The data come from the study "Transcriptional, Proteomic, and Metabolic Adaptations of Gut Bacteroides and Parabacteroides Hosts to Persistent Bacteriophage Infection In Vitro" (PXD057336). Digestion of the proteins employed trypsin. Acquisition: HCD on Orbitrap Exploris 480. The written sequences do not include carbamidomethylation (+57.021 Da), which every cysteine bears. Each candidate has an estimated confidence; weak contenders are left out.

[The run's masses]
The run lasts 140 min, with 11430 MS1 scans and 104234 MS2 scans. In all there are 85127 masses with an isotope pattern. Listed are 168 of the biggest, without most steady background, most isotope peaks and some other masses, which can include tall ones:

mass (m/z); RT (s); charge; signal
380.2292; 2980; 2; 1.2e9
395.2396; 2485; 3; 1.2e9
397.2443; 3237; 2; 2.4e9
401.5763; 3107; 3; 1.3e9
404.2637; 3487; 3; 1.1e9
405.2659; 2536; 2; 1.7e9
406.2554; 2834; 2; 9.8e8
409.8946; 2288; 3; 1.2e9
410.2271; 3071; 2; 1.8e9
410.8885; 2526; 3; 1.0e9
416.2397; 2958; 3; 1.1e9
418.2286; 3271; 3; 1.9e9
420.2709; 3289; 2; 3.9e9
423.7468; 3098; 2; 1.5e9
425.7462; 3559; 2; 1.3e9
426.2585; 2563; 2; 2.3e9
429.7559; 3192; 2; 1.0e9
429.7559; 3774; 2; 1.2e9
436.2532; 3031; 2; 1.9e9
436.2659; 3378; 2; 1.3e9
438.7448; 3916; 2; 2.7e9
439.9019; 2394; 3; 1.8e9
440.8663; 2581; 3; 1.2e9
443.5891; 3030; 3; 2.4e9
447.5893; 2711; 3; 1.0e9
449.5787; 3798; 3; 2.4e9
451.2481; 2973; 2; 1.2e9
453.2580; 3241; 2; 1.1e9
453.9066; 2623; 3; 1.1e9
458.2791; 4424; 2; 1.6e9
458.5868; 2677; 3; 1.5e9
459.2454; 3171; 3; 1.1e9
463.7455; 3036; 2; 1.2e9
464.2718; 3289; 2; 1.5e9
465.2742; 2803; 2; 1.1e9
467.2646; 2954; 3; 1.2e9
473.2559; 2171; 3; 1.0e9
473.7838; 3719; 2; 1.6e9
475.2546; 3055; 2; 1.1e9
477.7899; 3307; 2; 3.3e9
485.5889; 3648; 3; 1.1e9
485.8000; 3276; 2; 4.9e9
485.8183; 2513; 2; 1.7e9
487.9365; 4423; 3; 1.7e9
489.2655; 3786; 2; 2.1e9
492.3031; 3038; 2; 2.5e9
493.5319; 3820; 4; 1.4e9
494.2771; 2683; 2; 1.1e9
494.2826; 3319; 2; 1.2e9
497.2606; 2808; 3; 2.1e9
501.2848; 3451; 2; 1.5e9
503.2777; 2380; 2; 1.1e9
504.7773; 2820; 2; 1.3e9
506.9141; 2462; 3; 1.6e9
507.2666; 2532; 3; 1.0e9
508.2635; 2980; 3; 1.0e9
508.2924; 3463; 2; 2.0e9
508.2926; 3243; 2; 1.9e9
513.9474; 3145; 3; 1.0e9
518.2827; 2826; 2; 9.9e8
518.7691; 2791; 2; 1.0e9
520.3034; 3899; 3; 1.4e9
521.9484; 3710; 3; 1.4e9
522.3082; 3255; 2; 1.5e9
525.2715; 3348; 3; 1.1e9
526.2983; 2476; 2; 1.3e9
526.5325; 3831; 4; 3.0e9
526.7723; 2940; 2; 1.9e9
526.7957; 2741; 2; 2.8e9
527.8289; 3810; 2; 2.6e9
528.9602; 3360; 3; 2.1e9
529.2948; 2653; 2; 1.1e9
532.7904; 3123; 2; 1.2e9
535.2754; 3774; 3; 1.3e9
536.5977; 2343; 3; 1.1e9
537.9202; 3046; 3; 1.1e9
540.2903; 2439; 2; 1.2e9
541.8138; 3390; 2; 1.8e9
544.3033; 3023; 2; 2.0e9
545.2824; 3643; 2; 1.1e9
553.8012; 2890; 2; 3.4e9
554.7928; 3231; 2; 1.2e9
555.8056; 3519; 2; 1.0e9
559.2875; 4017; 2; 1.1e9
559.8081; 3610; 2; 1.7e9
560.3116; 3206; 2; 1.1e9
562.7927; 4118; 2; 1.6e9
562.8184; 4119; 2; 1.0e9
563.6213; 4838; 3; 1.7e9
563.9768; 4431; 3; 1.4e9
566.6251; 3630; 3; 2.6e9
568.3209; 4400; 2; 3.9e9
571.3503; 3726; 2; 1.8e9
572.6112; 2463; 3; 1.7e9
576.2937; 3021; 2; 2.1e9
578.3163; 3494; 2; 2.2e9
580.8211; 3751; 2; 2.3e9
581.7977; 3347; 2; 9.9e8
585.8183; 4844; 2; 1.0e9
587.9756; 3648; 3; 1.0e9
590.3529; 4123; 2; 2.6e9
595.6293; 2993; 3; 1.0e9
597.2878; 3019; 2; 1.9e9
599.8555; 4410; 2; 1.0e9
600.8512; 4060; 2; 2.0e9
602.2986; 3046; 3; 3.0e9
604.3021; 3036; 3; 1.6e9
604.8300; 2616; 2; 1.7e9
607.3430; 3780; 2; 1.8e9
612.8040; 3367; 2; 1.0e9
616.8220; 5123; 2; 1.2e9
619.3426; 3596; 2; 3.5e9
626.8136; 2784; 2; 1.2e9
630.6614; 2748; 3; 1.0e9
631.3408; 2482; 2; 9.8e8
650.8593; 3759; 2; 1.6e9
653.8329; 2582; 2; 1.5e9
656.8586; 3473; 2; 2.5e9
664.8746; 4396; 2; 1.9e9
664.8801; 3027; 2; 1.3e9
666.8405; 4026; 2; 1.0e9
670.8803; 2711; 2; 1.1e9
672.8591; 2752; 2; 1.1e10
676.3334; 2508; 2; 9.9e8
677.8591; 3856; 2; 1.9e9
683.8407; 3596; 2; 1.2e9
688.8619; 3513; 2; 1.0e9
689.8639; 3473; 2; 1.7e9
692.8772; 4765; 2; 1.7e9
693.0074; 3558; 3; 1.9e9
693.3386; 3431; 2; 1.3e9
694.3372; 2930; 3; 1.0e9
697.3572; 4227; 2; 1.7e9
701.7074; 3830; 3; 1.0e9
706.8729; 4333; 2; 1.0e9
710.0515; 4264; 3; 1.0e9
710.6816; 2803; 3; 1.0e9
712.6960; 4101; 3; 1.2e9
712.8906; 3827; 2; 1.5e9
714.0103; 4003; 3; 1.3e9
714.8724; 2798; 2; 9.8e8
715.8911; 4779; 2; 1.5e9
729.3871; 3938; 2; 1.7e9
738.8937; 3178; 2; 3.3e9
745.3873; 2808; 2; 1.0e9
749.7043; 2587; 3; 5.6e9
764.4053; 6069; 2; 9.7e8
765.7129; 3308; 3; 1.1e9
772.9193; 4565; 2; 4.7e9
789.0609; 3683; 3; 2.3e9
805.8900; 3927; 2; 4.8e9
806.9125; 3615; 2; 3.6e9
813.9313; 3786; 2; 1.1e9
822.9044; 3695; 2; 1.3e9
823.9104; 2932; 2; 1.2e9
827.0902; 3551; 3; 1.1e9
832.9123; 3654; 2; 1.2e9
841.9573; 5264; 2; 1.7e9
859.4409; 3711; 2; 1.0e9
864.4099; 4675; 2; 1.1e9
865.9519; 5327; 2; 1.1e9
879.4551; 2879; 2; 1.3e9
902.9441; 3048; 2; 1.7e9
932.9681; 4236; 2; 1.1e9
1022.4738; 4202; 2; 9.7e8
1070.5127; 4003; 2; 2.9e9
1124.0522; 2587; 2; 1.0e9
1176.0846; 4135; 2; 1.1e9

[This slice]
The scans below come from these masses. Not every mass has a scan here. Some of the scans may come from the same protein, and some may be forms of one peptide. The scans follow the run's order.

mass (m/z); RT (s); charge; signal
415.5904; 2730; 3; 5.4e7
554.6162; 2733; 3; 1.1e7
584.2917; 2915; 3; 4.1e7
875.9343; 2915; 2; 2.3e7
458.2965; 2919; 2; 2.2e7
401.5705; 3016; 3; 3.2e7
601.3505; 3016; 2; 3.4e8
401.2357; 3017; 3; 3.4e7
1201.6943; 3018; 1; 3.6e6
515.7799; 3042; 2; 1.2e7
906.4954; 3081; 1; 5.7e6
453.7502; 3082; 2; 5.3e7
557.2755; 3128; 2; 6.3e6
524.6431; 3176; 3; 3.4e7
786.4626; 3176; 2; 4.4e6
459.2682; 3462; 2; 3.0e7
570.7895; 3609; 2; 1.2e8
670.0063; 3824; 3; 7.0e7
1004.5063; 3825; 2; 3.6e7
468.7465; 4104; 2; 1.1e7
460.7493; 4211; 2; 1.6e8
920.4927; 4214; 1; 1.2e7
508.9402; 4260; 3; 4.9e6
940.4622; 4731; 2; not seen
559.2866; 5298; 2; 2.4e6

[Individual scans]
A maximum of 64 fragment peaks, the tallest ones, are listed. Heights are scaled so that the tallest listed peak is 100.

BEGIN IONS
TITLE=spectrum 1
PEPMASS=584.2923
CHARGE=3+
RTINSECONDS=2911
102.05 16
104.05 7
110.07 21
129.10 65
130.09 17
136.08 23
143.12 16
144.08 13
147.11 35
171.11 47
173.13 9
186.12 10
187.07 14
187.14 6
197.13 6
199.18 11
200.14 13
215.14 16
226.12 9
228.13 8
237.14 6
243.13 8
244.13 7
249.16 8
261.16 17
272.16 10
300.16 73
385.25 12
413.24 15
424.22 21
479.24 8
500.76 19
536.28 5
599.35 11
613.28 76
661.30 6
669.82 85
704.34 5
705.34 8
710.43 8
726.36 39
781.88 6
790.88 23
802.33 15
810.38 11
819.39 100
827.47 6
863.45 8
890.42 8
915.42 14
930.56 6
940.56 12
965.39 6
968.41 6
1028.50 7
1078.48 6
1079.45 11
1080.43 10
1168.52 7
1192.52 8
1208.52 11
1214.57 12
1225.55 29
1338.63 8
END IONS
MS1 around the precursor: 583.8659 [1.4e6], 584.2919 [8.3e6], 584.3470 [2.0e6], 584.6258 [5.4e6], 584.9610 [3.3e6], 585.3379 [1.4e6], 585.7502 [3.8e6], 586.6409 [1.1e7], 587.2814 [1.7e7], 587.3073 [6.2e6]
Peak identities:
147.11,y1+
261.16,y2+
424.22,y3+
1168.52,y10+
1225.55,y11+
613.28,y11++
1338.63,y12+
669.82,y12++
726.36,y13++
790.88,y14++
819.39,y15++
171.11,b2+
300.16,b3+
413.24,b4+
129.10,y1-H2O+
130.09,y1-NH3+
244.13,y2-NH3+
1208.52,y11-NH3+
661.30,y12-NH3++
781.88,y14-H2O++
810.38,y15-H2O++
143.12,a2+
272.16,a3+
385.25,a4+
187.07,internal-GE
215.14,internal-EI-CO
228.13,internal-IGG
243.13,internal-EI
102.05,immonium E
136.08,immonium Y
Sequence: IGEIIGGSEREADYNK [99%]
Protein: Asparagine--tRNA ligase (asnS, A0A412XYM1, Bacteroides intestinalis)

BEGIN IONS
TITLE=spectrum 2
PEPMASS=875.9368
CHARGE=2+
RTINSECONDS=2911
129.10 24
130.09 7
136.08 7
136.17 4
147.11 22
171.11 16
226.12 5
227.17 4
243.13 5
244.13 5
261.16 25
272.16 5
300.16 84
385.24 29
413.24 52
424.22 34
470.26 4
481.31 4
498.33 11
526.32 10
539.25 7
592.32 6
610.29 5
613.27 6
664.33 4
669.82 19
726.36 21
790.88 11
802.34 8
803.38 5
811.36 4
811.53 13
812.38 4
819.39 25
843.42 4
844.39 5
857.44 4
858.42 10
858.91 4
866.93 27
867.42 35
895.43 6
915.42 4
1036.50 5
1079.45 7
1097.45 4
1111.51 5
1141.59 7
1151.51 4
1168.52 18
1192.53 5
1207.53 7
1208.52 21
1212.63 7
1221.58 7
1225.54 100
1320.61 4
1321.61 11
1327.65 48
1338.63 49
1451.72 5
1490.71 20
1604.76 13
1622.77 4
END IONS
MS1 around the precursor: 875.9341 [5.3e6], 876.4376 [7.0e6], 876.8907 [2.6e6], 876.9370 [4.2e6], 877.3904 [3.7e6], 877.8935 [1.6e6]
Same neutral mass as scan 1, at another charge and at about the same time. Shared peaks include scan 1's y10+, y11+, y11++, y12+, y12++, y13++, y14++ and y15++.
Peak identities:
147.11,y1+
261.16,y2+
424.22,y3+
539.25,y4+
610.29,y5+
895.43,y7+
1111.51,y9+
1168.52,y10+
1225.54,y11+
613.27,y11++
1338.63,y12+
669.82,y12++
1451.72,y13+
726.36,y13++
790.88,y14++
819.39,y15++
171.11,b2+
300.16,b3+
413.24,b4+
526.32,b5+
1141.59,b11+
1212.63,b12+
1327.65,b13+
664.33,b13++
1490.71,b14+
1604.76,b15+
129.10,y1-H2O+
130.09,y1-NH3+
244.13,y2-NH3+
1207.53,y11-H2O+
1208.52,y11-NH3+
1320.61,y12-H2O+
1321.61,y12-NH3+
272.16,a3+
385.24,a4+
498.33,a5+
866.93,p-H2O++
867.42,p-NH3++
227.17,internal-II
243.13,internal-EI
136.08,immonium Y
Sequence: IGEIIGGSEREADYNK [99%]
Protein: Asparagine--tRNA ligase (asnS, A0A412XYM1, Bacteroides intestinalis)

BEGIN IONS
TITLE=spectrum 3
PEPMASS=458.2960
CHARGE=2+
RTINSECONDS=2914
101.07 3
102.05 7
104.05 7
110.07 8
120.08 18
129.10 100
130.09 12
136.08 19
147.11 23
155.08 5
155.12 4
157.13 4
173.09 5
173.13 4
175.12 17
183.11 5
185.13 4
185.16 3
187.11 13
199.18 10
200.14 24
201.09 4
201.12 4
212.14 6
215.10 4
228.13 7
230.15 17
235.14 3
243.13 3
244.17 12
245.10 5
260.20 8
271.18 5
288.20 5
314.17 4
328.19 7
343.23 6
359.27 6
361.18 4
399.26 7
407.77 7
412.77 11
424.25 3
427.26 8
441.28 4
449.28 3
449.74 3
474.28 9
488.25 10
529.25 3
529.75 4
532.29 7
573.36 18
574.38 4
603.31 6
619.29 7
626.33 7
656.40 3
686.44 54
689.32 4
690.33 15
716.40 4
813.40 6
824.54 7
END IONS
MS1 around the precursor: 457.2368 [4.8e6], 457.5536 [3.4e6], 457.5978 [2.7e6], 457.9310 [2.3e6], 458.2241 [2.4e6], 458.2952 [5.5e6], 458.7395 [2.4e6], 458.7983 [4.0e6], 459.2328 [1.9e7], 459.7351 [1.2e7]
Peak identities:
147.11,y1+
260.20,y2+
359.27,y3+
573.36,y5+
686.44,y6+
407.77,y7++
230.15,b2+
343.23,b3+
656.40,b6+
129.10,y1-H2O+
130.09,y1-NH3+
399.26,y7-NH3++
212.14,b2-H2O+
314.17,internal-VDV
328.19,internal-IVD
427.26,internal-IVDV
Sequence: TKIVDVLK [99%]
Protein: Asparagine--tRNA ligase (asnS, A0A412XYM1, Bacteroides intestinalis)

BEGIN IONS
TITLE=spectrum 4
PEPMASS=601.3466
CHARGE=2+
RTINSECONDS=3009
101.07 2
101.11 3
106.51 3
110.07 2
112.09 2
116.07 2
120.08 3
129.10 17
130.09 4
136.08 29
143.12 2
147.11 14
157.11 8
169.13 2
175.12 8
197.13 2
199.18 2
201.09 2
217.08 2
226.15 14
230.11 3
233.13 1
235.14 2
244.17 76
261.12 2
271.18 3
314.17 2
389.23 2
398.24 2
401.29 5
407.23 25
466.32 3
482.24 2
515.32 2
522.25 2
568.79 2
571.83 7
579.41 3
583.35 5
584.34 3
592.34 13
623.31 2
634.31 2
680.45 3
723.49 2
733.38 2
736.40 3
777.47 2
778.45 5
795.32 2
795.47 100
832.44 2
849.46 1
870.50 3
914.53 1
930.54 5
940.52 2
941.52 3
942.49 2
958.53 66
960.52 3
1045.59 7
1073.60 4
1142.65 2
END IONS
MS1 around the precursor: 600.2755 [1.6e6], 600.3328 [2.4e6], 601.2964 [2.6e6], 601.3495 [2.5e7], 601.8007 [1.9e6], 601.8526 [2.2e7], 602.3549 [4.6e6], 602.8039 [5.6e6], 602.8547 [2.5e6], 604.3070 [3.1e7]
Peak identities:
147.11,y1+
244.17,y2+
407.23,y3+
522.25,y4+
623.31,y5+
849.46,y7+
1045.59,y9+
466.32,b4+
680.45,b6+
795.47,b7+
398.24,b7++
958.53,b8+
129.10,y1-H2O+
130.09,y1-NH3+
226.15,y2-H2O+
832.44,y7-NH3+
778.45,b7-NH3+
389.23,b7-H2O++
940.52,b8-H2O+
941.52,b8-NH3+
930.54,a8+
592.34,p-H2O++
169.13,internal-PV-CO
197.13,internal-PV
217.08,internal-TD
233.13,internal-YP-CO
261.12,internal-YP
101.11,immonium K
112.09,immonium R-NH3
136.08,immonium Y
Sequence: RPVILTDYPK [90%]
Protein: Asparagine--tRNA ligase (asnS, A0A412XYM1, Bacteroides intestinalis)

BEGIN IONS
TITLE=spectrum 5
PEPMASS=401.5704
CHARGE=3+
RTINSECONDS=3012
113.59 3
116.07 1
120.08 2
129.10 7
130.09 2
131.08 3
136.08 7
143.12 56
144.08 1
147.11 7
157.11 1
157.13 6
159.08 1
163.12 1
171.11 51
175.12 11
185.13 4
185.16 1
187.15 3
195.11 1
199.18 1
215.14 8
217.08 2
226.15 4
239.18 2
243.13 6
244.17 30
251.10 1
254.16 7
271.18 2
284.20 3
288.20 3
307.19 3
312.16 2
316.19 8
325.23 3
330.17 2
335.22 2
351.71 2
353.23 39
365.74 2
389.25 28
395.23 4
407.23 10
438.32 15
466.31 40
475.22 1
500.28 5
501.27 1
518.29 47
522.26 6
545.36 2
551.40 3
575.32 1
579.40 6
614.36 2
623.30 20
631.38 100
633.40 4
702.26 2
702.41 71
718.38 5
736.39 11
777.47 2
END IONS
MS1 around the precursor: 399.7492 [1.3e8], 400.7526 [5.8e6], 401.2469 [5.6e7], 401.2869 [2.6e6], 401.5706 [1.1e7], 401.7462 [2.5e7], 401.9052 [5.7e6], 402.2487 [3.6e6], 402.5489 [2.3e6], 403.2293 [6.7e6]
Peak identities:
147.11,y1+
244.17,y2+
407.23,y3+
522.26,y4+
623.30,y5+
312.16,y5++
736.39,y6+
254.16,b2+
353.23,b3+
466.31,b4+
579.40,b5+
129.10,y1-H2O+
130.09,y1-NH3+
226.15,y2-H2O+
718.38,y6-H2O+
335.22,b3-H2O+
777.47,b7-H2O+
325.23,a3+
438.32,a4+
551.40,a5+
395.23,p-H2O+++
330.17,internal-LTD
136.08,immonium Y
Sequence: RPVILTDYPK at M+1 [99%]
Protein: Asparagine--tRNA ligase (asnS, A0A412XYM1, Bacteroides intestinalis)

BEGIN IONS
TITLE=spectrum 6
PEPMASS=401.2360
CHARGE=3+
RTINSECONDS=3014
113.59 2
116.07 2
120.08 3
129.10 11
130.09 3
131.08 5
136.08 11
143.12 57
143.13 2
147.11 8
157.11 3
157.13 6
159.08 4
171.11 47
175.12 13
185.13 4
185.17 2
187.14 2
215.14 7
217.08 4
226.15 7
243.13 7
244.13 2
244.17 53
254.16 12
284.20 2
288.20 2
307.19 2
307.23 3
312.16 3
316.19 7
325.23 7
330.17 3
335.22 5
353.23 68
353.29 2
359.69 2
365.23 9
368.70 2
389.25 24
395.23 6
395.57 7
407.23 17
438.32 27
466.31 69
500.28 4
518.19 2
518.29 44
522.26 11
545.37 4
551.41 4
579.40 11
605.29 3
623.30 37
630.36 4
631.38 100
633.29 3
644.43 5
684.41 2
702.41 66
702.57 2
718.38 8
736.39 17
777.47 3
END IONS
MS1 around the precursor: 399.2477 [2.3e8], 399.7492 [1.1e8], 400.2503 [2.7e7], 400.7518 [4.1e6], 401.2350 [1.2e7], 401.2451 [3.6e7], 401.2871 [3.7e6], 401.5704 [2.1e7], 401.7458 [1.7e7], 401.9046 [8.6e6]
The same neutral mass as scan 4, in a different charge state and at about the same time. Shared peaks include that scan's b4+, y1+, y2+, y3+, y4+ and y5+.
Peak identities:
147.11,y1+
244.17,y2+
407.23,y3+
522.26,y4+
623.30,y5+
312.16,y5++
736.39,y6+
368.70,y6++
254.16,b2+
353.23,b3+
466.31,b4+
579.40,b5+
129.10,y1-H2O+
130.09,y1-NH3+
226.15,y2-H2O+
605.29,y5-H2O+
718.38,y6-H2O+
359.69,y6-H2O++
335.22,b3-H2O+
777.47,b7-H2O+
325.23,a3+
438.32,a4+
551.41,a5+
395.23,p-H2O+++
187.14,internal-LT-CO
215.14,internal-LT
217.08,internal-TD
330.17,internal-LTD
136.08,immonium Y
395.57,p-H2O+++ iso1
Sequence: RPVILTDYPK [99%]
Protein: Asparagine--tRNA ligase (asnS, A0A412XYM1, Bacteroides intestinalis)
Apparently also in the isolation window: VALETLR/2 at m/z 401.25, with b2+ 171.11, y1+ 175.12, b3+ 284.20, y2+ 288.20, y3+ 389.25, y4+ 518.29, y5+ 631.38, y6+ 702.41

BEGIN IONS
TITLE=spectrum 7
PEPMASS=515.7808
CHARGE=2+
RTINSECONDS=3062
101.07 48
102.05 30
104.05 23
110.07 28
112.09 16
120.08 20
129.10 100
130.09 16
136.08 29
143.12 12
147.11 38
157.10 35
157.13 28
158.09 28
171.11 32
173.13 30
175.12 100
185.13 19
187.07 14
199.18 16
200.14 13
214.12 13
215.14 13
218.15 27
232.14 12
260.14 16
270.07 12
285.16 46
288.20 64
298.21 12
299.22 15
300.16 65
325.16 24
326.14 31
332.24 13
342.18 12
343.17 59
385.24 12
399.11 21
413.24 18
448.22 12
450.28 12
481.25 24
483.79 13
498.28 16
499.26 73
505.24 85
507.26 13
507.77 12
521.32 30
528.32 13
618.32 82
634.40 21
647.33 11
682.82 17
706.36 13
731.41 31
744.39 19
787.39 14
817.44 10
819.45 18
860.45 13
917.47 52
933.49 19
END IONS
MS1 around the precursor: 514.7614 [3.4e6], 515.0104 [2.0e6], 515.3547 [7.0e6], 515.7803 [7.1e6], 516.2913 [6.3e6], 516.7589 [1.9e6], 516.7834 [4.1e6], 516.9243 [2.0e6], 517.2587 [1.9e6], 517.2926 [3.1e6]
Relative to scan 1, this peptide measures about 720.31 Da lighter. Recurring here: scan 1's b2+, b3+ and b4+. Moved by the same mass: scan 1's y10+ to 448.22 (y4+ here), y11+ to 505.24 (y5+ here), y12+ to 618.32 (y6+ here).
Peak identities:
175.12,y1+
448.22,y4+
505.24,y5+
618.32,y6+
731.41,y7+
860.45,y8+
917.47,y9+
171.11,b2+
300.16,b3+
413.24,b4+
158.09,y1-NH3+
143.12,a2+
385.24,a4+
507.26,p-NH3++
102.05,immonium E
112.09,immonium R-NH3
Sequence: IGEIIGGSER [99%]
Protein: Asparagine--tRNA ligase (asnS, A0A412XYM1, Bacteroides intestinalis)

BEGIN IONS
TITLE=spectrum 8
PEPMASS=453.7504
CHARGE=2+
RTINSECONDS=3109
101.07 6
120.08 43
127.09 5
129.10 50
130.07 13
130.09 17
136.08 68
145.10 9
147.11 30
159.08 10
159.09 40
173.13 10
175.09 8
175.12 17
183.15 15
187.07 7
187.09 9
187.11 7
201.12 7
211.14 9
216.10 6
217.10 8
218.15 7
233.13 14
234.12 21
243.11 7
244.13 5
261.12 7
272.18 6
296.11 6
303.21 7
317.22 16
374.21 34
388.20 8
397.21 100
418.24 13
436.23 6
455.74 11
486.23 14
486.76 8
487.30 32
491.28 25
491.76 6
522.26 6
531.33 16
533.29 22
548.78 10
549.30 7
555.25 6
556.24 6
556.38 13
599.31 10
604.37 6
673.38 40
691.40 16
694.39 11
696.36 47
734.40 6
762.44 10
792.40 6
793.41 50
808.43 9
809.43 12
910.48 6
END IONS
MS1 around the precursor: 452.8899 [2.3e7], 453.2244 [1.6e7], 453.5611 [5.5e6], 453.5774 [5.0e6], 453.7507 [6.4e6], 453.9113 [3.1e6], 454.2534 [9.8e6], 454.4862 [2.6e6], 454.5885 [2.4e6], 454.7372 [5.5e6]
Peak identities:
147.11,y1+
317.22,y3+
533.29,y5+
696.36,y6+
793.41,y7+
397.21,y7++
211.14,b2+
129.10,y1-H2O+
130.09,y1-NH3+
388.20,y7-H2O++
183.15,a2+
136.08,immonium Y
Sequence: LPYTDGIK [99%]
Protein: Asparagine--tRNA ligase (asnS, A0A412XYM1, Bacteroides intestinalis)
Apparently also in the isolation window: DKNQSIWIAQR/3 at m/z 453.58, with y1+ 175.12, b2+ 244.13, y3+ 374.21, b4+ 486.23, y4+ 487.30, y5+ 673.38

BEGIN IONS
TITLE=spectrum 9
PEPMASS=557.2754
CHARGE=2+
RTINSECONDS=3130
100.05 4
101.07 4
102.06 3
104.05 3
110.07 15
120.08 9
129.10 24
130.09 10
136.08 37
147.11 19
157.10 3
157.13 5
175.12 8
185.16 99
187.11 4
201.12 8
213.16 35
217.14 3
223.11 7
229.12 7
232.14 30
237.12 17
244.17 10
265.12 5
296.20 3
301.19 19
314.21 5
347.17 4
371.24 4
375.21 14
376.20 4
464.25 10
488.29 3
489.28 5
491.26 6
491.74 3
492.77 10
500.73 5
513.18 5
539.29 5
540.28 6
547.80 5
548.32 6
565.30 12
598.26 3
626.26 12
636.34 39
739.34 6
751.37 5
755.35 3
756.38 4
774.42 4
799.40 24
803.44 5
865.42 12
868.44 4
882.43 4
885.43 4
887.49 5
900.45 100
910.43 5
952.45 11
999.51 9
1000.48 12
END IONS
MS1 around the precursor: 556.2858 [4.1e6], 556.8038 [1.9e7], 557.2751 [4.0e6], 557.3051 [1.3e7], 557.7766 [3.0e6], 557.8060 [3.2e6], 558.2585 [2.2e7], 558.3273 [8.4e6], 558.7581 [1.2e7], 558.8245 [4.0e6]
Peak identities:
147.11,y1+
375.21,y3+
488.29,y4+
756.38,y6+
885.43,y7+
500.73,y8++
229.12,b2+
626.26,b5+
739.34,b6+
129.10,y1-H2O+
130.09,y1-NH3+
201.12,a2+
598.26,a5+
102.06,immonium E
104.05,immonium M
110.07,immonium H
Sequence: IDEMHIPMK [90%]
Protein: Asparagine--tRNA ligase (asnS, A0A412XYM1, Bacteroides intestinalis)
Apparently also in the isolation window: LVTYATYGPK/2 at m/z 556.80, with b2+ 213.16, y2+ 244.17, y3+ 301.19, b3+ 314.21, y4+ 464.25, y5+ 565.30, y6+ 636.34, y7+ 799.40, y8+ 900.45, y9+ 999.51

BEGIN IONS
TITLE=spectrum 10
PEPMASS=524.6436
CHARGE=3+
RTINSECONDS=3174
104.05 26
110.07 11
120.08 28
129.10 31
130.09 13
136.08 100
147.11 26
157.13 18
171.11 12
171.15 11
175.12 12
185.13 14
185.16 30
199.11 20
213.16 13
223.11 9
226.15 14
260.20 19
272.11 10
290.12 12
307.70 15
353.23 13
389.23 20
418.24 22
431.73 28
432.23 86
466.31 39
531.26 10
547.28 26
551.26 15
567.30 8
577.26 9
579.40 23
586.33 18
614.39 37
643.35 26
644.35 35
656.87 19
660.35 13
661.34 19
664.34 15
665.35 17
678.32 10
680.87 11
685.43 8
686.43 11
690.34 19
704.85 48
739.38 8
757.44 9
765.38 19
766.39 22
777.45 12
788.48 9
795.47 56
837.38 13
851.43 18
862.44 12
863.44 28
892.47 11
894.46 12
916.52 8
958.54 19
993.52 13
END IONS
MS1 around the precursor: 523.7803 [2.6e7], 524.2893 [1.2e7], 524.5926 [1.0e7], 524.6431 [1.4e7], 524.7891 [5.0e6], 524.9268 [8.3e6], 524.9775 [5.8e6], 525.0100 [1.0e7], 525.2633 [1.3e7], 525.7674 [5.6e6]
Against scan 6, this peptide measures about 370.22 Da heavier. Shared peaks include scan 6's b3+, b4+, b5+ and y1+. Moved by the same mass: that scan's y2+ to 614.39 (y5+ here), y3+ to 777.45 (y6+ here), y4+ to 892.47 (y7+ here), y5+ to 993.52 (y8+ here).
Peak identities:
147.11,y1+
260.20,y2+
614.39,y5+
307.70,y5++
777.45,y6+
389.23,y6++
892.47,y7+
993.52,y8+
353.23,b3+
466.31,b4+
579.40,b5+
795.47,b7+
958.54,b8+
656.87,b11++
129.10,y1-H2O+
130.09,y1-NH3+
136.08,immonium Y
Sequence: RPVILTDYPKEIK [99%]
Protein: Asparagine--tRNA ligase (asnS, A0A412XYM1, Bacteroides intestinalis)

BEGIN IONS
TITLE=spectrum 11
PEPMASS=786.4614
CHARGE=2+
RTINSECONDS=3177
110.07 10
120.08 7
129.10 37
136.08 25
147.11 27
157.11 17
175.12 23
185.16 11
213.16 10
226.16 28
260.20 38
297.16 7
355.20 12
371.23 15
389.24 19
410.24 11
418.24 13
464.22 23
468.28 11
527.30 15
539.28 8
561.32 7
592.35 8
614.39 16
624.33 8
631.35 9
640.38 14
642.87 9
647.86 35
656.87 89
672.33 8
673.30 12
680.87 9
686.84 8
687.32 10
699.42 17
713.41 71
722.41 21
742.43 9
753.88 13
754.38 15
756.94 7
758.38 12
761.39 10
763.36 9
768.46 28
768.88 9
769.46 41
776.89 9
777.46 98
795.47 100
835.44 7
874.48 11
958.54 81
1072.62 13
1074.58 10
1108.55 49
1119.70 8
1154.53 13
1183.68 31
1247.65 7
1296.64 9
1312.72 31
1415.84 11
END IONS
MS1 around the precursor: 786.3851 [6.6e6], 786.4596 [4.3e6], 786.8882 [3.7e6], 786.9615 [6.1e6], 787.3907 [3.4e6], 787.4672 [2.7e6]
Same neutral mass as scan 10, in a different charge state and at about the same time. Recurring here: that scan's b7+, b8+, b11++, y1+, y2+ and y5+.
Peak identities:
147.11,y1+
260.20,y2+
389.24,y3+
614.39,y5+
795.47,b7+
958.54,b8+
1183.68,b10+
592.35,b10++
1312.72,b11+
656.87,b11++
713.41,b12++
129.10,y1-H2O+
371.23,y3-H2O+
647.86,b11-H2O++
185.16,internal-VI-CO
213.16,internal-VI
226.16,internal-PK
355.20,internal-PKE
468.28,internal-PKEI
136.08,immonium Y
Sequence: RPVILTDYPKEIK [90%]
Protein: Asparagine--tRNA ligase (asnS, A0A412XYM1, Bacteroides intestinalis)
Apparently also in the isolation window: YSGRPVFSMEAATR/2 at m/z 786.39, with y1+ 175.12, y4+ 418.24, b4+ 464.22, y10+ 1108.55, b10+ 1154.53

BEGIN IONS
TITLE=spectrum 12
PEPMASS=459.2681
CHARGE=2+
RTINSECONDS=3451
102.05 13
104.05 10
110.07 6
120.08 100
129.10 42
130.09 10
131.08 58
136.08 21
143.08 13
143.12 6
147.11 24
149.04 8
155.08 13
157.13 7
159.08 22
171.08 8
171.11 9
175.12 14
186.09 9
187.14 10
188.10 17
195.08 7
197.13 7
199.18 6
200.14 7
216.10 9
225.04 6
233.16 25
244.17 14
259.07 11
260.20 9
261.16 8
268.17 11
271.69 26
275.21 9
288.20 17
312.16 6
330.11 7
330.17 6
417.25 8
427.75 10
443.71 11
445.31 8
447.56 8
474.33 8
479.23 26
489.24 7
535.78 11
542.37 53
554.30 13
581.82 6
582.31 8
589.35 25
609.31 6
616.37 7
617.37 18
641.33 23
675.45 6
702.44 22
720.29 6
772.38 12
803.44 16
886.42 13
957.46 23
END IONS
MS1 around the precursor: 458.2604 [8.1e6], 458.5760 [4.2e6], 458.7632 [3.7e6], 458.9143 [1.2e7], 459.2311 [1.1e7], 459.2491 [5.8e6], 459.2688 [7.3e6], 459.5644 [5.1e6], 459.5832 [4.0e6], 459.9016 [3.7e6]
Peak identities: no assignments
Sequence: unknown
Several fragments fit a peptide of similar m/z: SAFLANMSHEIR/3 at m/z 459.23, with b2+ 159.08, y1+ 175.12, y2+ 288.20, y3+ 417.25, y4+ 554.30, y5+ 641.33, y6+ 772.38, y7+ 886.42, y8+ 957.46

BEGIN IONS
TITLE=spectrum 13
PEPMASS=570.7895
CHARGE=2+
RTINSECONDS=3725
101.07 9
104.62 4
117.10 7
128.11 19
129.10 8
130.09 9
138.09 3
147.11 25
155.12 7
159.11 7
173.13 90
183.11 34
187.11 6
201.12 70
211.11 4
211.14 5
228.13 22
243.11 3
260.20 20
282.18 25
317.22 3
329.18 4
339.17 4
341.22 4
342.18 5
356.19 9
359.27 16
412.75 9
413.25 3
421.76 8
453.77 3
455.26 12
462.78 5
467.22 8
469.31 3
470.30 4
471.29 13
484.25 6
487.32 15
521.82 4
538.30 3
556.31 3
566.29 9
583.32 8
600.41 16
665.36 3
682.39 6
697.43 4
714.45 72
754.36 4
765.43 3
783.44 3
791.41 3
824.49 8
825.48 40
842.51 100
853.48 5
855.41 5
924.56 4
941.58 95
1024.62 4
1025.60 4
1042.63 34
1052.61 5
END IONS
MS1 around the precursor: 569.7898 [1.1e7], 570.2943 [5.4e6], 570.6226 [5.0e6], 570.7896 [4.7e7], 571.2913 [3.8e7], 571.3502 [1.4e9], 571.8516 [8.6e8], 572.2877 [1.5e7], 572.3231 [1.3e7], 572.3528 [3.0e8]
Peak identities:
147.11,y1+
359.27,y3+
487.32,y4+
791.41,y7+
187.11,b2+
129.10,y1-H2O+
130.09,y1-NH3+
469.31,y4-H2O+
470.30,y4-NH3+
159.11,a2+
101.07,immonium Q
Sequence: VSYGSCQIVK [80%]; or none of these [20%]
Protein: WYL domain-containing protein (K8V07_05180, A0A921LHY1, Bacteroides xylanisolvens), if the peptide is right
Apparently also in the isolation window: VTVQNLQVLK/2 at m/z 571.35, with b2+ 201.12, y2+ 260.20, y5+ 600.41, y6+ 714.45, b7+ 783.44, y7+ 842.51, y8+ 941.58, y9+ 1042.63

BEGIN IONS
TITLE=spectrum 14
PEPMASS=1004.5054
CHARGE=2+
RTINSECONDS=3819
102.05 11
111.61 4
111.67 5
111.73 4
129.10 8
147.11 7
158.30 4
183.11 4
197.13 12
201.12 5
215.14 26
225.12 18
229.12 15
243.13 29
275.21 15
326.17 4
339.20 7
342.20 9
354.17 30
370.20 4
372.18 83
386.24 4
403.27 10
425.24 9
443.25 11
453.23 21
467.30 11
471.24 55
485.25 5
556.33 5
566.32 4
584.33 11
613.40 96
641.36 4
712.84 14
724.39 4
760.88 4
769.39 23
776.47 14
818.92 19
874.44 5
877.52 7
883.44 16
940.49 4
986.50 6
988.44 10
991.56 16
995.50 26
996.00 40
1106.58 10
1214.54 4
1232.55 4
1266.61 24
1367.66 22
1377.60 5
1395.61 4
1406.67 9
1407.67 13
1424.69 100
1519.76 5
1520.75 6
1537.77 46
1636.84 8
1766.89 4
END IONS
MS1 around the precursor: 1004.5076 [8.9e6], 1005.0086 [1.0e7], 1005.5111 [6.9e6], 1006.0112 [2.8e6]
Peak identities:
147.11,y1+
275.21,y2+
403.27,y3+
613.40,y5+
776.47,y6+
877.52,y7+
991.56,y8+
1106.58,y9+
1266.61,y10+
1367.66,y11+
1424.69,y12+
712.84,y12++
1537.77,y13+
769.39,y13++
1636.84,y14+
818.92,y14++
883.44,y15++
243.13,b2+
372.18,b3+
471.24,b4+
584.33,b5+
1232.55,b11+
1395.61,b12+
129.10,y1-H2O+
386.24,y3-NH3+
1406.67,y12-H2O+
1407.67,y12-NH3+
1519.76,y13-H2O+
1520.75,y13-NH3+
874.44,y15-H2O++
225.12,b2-H2O+
354.17,b3-H2O+
453.23,b4-H2O+
566.32,b5-H2O+
724.39,b7-H2O+
1214.54,b11-H2O+
1377.60,b12-H2O+
102.05,a1+
215.14,a2+
443.25,a4+
556.33,a5+
995.50,p-H2O++
996.00,p-NH3++
201.12,internal-EV-CO
229.12,internal-EV
339.20,internal-PLQ
342.20,internal-IEV
467.30,internal-PLQK
Sequence: EIEVLGTCDNTYPLQKK [99%]
Protein: Asparagine--tRNA ligase (asnS, A0A412XYM1, Bacteroides intestinalis)

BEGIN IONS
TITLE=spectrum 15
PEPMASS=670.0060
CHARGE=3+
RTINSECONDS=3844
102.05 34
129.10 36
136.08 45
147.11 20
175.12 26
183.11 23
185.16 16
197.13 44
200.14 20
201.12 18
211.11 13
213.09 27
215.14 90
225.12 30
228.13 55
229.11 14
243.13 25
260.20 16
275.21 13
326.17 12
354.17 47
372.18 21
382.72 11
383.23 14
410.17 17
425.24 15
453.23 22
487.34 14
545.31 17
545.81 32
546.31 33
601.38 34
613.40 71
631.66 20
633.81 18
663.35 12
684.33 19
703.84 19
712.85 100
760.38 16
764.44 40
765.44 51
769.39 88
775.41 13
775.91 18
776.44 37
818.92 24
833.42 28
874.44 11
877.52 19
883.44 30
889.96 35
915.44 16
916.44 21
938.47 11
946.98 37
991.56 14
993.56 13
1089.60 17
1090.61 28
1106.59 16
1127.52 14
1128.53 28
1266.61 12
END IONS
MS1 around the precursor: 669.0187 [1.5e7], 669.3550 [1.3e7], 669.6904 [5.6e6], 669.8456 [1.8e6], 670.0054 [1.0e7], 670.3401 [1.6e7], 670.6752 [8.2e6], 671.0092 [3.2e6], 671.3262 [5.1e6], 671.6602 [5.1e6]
The same neutral mass as scan 14, at another charge and at about the same time. The peaks in common include scan 14's y7+, y8+, y9+, y10+, y12++, y13++, y14++ and y15++.
Peak identities:
147.11,y1+
275.21,y2+
613.40,y5+
877.52,y7+
991.56,y8+
1106.59,y9+
1266.61,y10+
633.81,y10++
684.33,y11++
712.85,y12++
769.39,y13++
818.92,y14++
883.44,y15++
243.13,b2+
372.18,b3+
129.10,y1-H2O+
703.84,y12-H2O++
760.38,y13-H2O++
874.44,y15-H2O++
225.12,b2-H2O+
354.17,b3-H2O+
453.23,b4-H2O+
102.05,a1+
215.14,a2+
136.08,immonium Y
Sequence: EIEVLGTCDNTYPLQKK [99%]
Protein: Asparagine--tRNA ligase (asnS, A0A412XYM1, Bacteroides intestinalis)

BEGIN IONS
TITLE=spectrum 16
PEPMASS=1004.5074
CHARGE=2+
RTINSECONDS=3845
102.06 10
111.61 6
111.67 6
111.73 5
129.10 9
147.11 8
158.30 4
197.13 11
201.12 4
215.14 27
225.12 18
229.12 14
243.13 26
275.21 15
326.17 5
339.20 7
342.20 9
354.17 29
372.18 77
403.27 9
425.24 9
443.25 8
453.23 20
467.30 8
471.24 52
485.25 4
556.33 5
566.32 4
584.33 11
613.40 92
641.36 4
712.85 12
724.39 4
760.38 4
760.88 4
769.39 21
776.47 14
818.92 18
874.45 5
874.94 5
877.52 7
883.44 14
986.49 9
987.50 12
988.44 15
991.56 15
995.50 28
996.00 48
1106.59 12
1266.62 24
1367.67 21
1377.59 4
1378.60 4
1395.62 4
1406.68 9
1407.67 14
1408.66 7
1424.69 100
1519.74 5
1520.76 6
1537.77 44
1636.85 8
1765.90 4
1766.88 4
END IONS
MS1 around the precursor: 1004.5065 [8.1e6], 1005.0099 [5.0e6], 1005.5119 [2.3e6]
The same precursor as scan 14 and at about the same time. The peaks in common include that scan's y11+, y12+, y12++, y13+, y13++, y14+, y14++ and y15++.
Peak identities:
147.11,y1+
275.21,y2+
403.27,y3+
613.40,y5+
776.47,y6+
877.52,y7+
991.56,y8+
1106.59,y9+
1266.62,y10+
1367.67,y11+
1424.69,y12+
712.85,y12++
1537.77,y13+
769.39,y13++
1636.85,y14+
818.92,y14++
883.44,y15++
243.13,b2+
372.18,b3+
471.24,b4+
584.33,b5+
1395.62,b12+
129.10,y1-H2O+
1406.68,y12-H2O+
760.38,y13-H2O++
760.88,y13-NH3++
874.94,y15-NH3++
225.12,b2-H2O+
354.17,b3-H2O+
453.23,b4-H2O+
566.32,b5-H2O+
724.39,b7-H2O+
102.06,a1+
215.14,a2+
443.25,a4+
556.33,a5+
995.50,p-H2O++
996.00,p-NH3++
201.12,internal-EV-CO
229.12,internal-EV
339.20,internal-PLQ
342.20,internal-IEV
467.30,internal-PLQK
1407.67,y12-H2O+ iso1
Sequence: EIEVLGTCDNTYPLQKK [99%]
Protein: Asparagine--tRNA ligase (asnS, A0A412XYM1, Bacteroides intestinalis)

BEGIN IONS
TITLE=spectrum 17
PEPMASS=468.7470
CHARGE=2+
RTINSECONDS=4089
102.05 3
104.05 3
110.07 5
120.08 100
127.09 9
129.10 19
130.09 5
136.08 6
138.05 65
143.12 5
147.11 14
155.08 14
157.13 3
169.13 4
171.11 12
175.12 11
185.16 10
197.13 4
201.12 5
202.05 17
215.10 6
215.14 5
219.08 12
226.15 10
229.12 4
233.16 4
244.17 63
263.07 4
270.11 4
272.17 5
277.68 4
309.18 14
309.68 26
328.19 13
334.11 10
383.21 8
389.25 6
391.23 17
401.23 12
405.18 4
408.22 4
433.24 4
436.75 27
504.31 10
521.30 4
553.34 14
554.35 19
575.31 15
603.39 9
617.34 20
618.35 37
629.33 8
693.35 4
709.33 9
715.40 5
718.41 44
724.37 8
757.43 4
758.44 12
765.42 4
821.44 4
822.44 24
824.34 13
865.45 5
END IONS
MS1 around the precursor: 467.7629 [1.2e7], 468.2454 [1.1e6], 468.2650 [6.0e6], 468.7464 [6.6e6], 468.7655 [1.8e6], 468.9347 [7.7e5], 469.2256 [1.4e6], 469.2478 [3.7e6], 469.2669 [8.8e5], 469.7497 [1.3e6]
Peak identities:
147.11,y1+
244.17,y2+
391.23,y3+
603.39,y5+
718.41,y6+
865.45,y7+
219.08,b2+
334.11,b3+
129.10,y1-H2O+
130.09,y1-NH3+
226.15,y2-H2O+
155.08,b2-CH4SO+
270.11,b3-CH4SO+
629.33,b6-CH4SO+
436.75,p-CH4SO++
328.19,internal-DVL
104.05,immonium M
120.08,immonium F
Sequence: AM[+15.9949]DVLFPK [99%]
Protein: Asparagine--tRNA ligase (asnS, A0A412XYM1, Bacteroides intestinalis)

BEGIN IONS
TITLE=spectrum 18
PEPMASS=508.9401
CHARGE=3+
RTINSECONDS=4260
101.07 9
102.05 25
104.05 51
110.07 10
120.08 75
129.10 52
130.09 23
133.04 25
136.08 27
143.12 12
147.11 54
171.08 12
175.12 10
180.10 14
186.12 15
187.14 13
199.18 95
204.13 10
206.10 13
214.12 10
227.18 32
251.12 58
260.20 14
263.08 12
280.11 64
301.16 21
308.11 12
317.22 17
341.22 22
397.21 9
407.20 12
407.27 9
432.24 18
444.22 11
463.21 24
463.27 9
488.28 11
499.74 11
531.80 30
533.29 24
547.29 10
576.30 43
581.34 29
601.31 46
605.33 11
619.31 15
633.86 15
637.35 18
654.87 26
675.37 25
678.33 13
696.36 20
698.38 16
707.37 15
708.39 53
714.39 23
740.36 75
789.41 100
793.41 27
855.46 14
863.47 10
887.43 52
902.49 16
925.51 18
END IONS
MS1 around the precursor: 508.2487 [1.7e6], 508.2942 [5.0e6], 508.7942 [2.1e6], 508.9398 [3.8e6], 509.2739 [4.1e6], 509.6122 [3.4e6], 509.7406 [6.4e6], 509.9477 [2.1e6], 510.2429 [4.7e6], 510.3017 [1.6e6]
Relative to scan 8, the neutral mass is about 618.31 Da heavier. Recurring here: scan 8's y1+, y3+, y5+, y6+, y7+ and y7++.
Peak identities:
147.11,y1+
260.20,y2+
317.22,y3+
432.24,y4+
533.29,y5+
696.36,y6+
793.41,y7+
397.21,y7++
531.80,y9++
581.34,y10++
654.87,y11++
698.38,y12++
463.21,b4+
547.29,b9++
129.10,y1-H2O+
130.09,y1-NH3+
601.31,b5-H2O+
301.16,b5-H2O++
714.39,b6-H2O+
102.05,a1+
120.08,immonium F
136.08,immonium Y
Sequence: ESFVRLPYTDGIK [99%]
Protein: Asparagine--tRNA ligase (asnS, A0A412XYM1, Bacteroides intestinalis)
Apparently also in the isolation window: IINVLGSDGK/2 at m/z 508.29, with y2+ 204.13, b2+ 227.18, b3+ 341.22, y6+ 576.30, y7+ 675.37, y8+ 789.41, y9+ 902.49

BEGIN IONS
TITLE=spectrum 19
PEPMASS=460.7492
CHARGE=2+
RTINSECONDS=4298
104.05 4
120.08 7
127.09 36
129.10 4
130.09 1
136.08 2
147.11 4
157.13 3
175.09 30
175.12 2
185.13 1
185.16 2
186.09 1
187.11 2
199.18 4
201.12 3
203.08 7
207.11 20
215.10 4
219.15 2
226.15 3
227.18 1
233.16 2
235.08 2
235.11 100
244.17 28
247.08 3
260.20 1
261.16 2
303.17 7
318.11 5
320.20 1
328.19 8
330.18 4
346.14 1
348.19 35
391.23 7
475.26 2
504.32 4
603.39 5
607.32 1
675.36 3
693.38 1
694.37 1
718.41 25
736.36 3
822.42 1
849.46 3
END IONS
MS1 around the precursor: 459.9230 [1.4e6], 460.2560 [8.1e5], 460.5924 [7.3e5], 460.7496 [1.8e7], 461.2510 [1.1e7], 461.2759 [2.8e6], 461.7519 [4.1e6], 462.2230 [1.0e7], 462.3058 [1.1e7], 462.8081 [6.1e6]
Against scan 17, this peptide measures about 16.00 Da lighter. Recurring here: scan 17's y1+, y2+, y3+, y5+ and y6+. Moved by the same mass: scan 17's b2+ to 203.08, b3+ to 318.11, y7+ to 849.46.
Peak identities:
147.11,y1+
244.17,y2+
391.23,y3+
504.32,y4+
603.39,y5+
718.41,y6+
849.46,y7+
203.08,b2+
318.11,b3+
129.10,y1-H2O+
130.09,y1-NH3+
226.15,y2-H2O+
175.09,a2+
328.19,internal-DVL
346.14,internal-MDV
475.26,internal-DVLF
104.05,immonium M
120.08,immonium F
Sequence: AMDVLFPK [99%]
Protein: Asparagine--tRNA ligase (asnS, A0A412XYM1, Bacteroides intestinalis)

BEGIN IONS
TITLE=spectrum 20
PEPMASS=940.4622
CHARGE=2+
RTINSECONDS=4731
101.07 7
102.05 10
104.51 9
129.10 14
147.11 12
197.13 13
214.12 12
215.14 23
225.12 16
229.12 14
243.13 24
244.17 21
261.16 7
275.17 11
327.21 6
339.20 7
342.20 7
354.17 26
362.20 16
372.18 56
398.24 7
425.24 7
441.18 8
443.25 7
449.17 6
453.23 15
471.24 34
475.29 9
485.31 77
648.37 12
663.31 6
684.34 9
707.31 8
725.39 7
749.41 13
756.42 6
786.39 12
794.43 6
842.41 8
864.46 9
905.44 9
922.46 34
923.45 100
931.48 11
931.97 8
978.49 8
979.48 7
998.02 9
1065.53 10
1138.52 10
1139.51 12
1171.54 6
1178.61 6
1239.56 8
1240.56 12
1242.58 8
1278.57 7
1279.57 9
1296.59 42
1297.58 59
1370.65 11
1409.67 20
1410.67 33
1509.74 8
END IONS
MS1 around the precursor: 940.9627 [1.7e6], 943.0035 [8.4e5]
Relative to scan 15, this peptide measures about 128.09 Da lighter. Shared peaks include scan 15's b2+, b3+ and y1+. Shifted by that mass: scan 15's y5+ to 485.31 (y4+ here), y9+ to 978.49 (y8+ here), y10+ to 1138.52 (y9+ here).
Peak identities:
147.11,y1+
275.17,y2+
485.31,y4+
648.37,y5+
749.41,y6+
978.49,y8+
1138.52,y9+
1239.56,y10+
1296.59,y11+
1409.67,y12+
243.13,b2+
372.18,b3+
471.24,b4+
129.10,y1-H2O+
1278.57,y11-H2O+
1279.57,y11-NH3+
225.12,b2-H2O+
354.17,b3-H2O+
453.23,b4-H2O+
102.05,a1+
215.14,a2+
443.25,a4+
229.12,internal-EV
339.20,internal-PLQ
342.20,internal-IEV
101.07,immonium Q
1240.56,y10+ iso1
1297.58,y11+ iso1
1410.67,y12+ iso1
Sequence: EIEVLGTCDNTYPLQK [99%]
Protein: Asparagine--tRNA ligase (asnS, A0A412XYM1, Bacteroides intestinalis)

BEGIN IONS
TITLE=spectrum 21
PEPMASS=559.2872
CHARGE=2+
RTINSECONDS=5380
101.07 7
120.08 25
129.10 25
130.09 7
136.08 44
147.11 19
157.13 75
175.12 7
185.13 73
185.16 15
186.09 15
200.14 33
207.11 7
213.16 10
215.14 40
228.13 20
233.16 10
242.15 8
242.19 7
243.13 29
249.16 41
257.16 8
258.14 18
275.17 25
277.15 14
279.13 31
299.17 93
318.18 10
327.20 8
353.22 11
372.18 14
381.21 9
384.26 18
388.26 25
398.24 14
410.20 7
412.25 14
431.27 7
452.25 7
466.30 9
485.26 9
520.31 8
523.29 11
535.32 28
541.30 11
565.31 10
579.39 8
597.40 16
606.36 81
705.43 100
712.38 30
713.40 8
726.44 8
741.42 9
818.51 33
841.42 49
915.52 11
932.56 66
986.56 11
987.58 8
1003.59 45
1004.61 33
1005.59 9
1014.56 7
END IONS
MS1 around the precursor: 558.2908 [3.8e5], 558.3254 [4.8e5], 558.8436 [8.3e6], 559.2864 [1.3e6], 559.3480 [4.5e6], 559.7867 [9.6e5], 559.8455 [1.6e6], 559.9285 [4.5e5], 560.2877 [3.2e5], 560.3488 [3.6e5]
Peak identities: no assignments
Sequence: unidentified
Several fragments fit a peptide of similar m/z: IANLVAFLQK/2 at m/z 558.84, with y1+ 147.11, b2+ 185.13, y2+ 275.17, b3+ 299.17, y3+ 388.26, b4+ 412.25, y4+ 535.32, y5+ 606.36, y6+ 705.43, y7+ 818.51, y8+ 932.56, y9+ 1003.59

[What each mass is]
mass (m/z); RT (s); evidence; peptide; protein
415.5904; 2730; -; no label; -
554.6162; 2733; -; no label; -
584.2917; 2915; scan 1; IGEIIGGSEREADYNK; asnS
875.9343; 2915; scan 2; IGEIIGGSEREADYNK; asnS
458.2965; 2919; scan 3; TKIVDVLK; asnS
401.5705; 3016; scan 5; RPVILTDYPK at M+1; asnS
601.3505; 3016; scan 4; RPVILTDYPK; asnS
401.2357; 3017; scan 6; RPVILTDYPK; asnS
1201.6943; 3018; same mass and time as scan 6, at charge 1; RPVILTDYPK; asnS
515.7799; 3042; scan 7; IGEIIGGSER; asnS
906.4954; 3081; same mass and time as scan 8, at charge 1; LPYTDGIK; asnS
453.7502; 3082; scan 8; LPYTDGIK; asnS
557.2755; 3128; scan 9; IDEMHIPMK; asnS
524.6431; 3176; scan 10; RPVILTDYPKEIK; asnS
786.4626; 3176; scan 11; RPVILTDYPKEIK; asnS
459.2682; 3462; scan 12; no label; -
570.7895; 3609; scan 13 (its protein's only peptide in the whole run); VSYGSCQIVK (uncertain); WYL domain-containing protein (A0A921LHY1), if the peptide is right (rests on one peptide)
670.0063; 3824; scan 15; EIEVLGTCDNTYPLQKK; asnS
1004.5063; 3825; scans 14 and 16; EIEVLGTCDNTYPLQKK; asnS
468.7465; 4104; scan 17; AM[+15.9949]DVLFPK; asnS
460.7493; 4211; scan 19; AMDVLFPK; asnS
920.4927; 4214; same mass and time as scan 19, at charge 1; AMDVLFPK; asnS
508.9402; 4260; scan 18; ESFVRLPYTDGIK; asnS
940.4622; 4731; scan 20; EIEVLGTCDNTYPLQK; asnS
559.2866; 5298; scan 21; no label; -

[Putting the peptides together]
- Scans 1, 2, 3, 4, 5, 6, 7, 8, 9, 10, 11, 14, 15, 16, 17, 18, 19 and 20: 11 peptides of Asparagine--tRNA ligase (asnS, A0A412XYM1, Bacteroides intestinalis). These scans cover residues 7-14, 96-112, 304-316, 353-365, 380-403 and 408-416 of its 467 residues.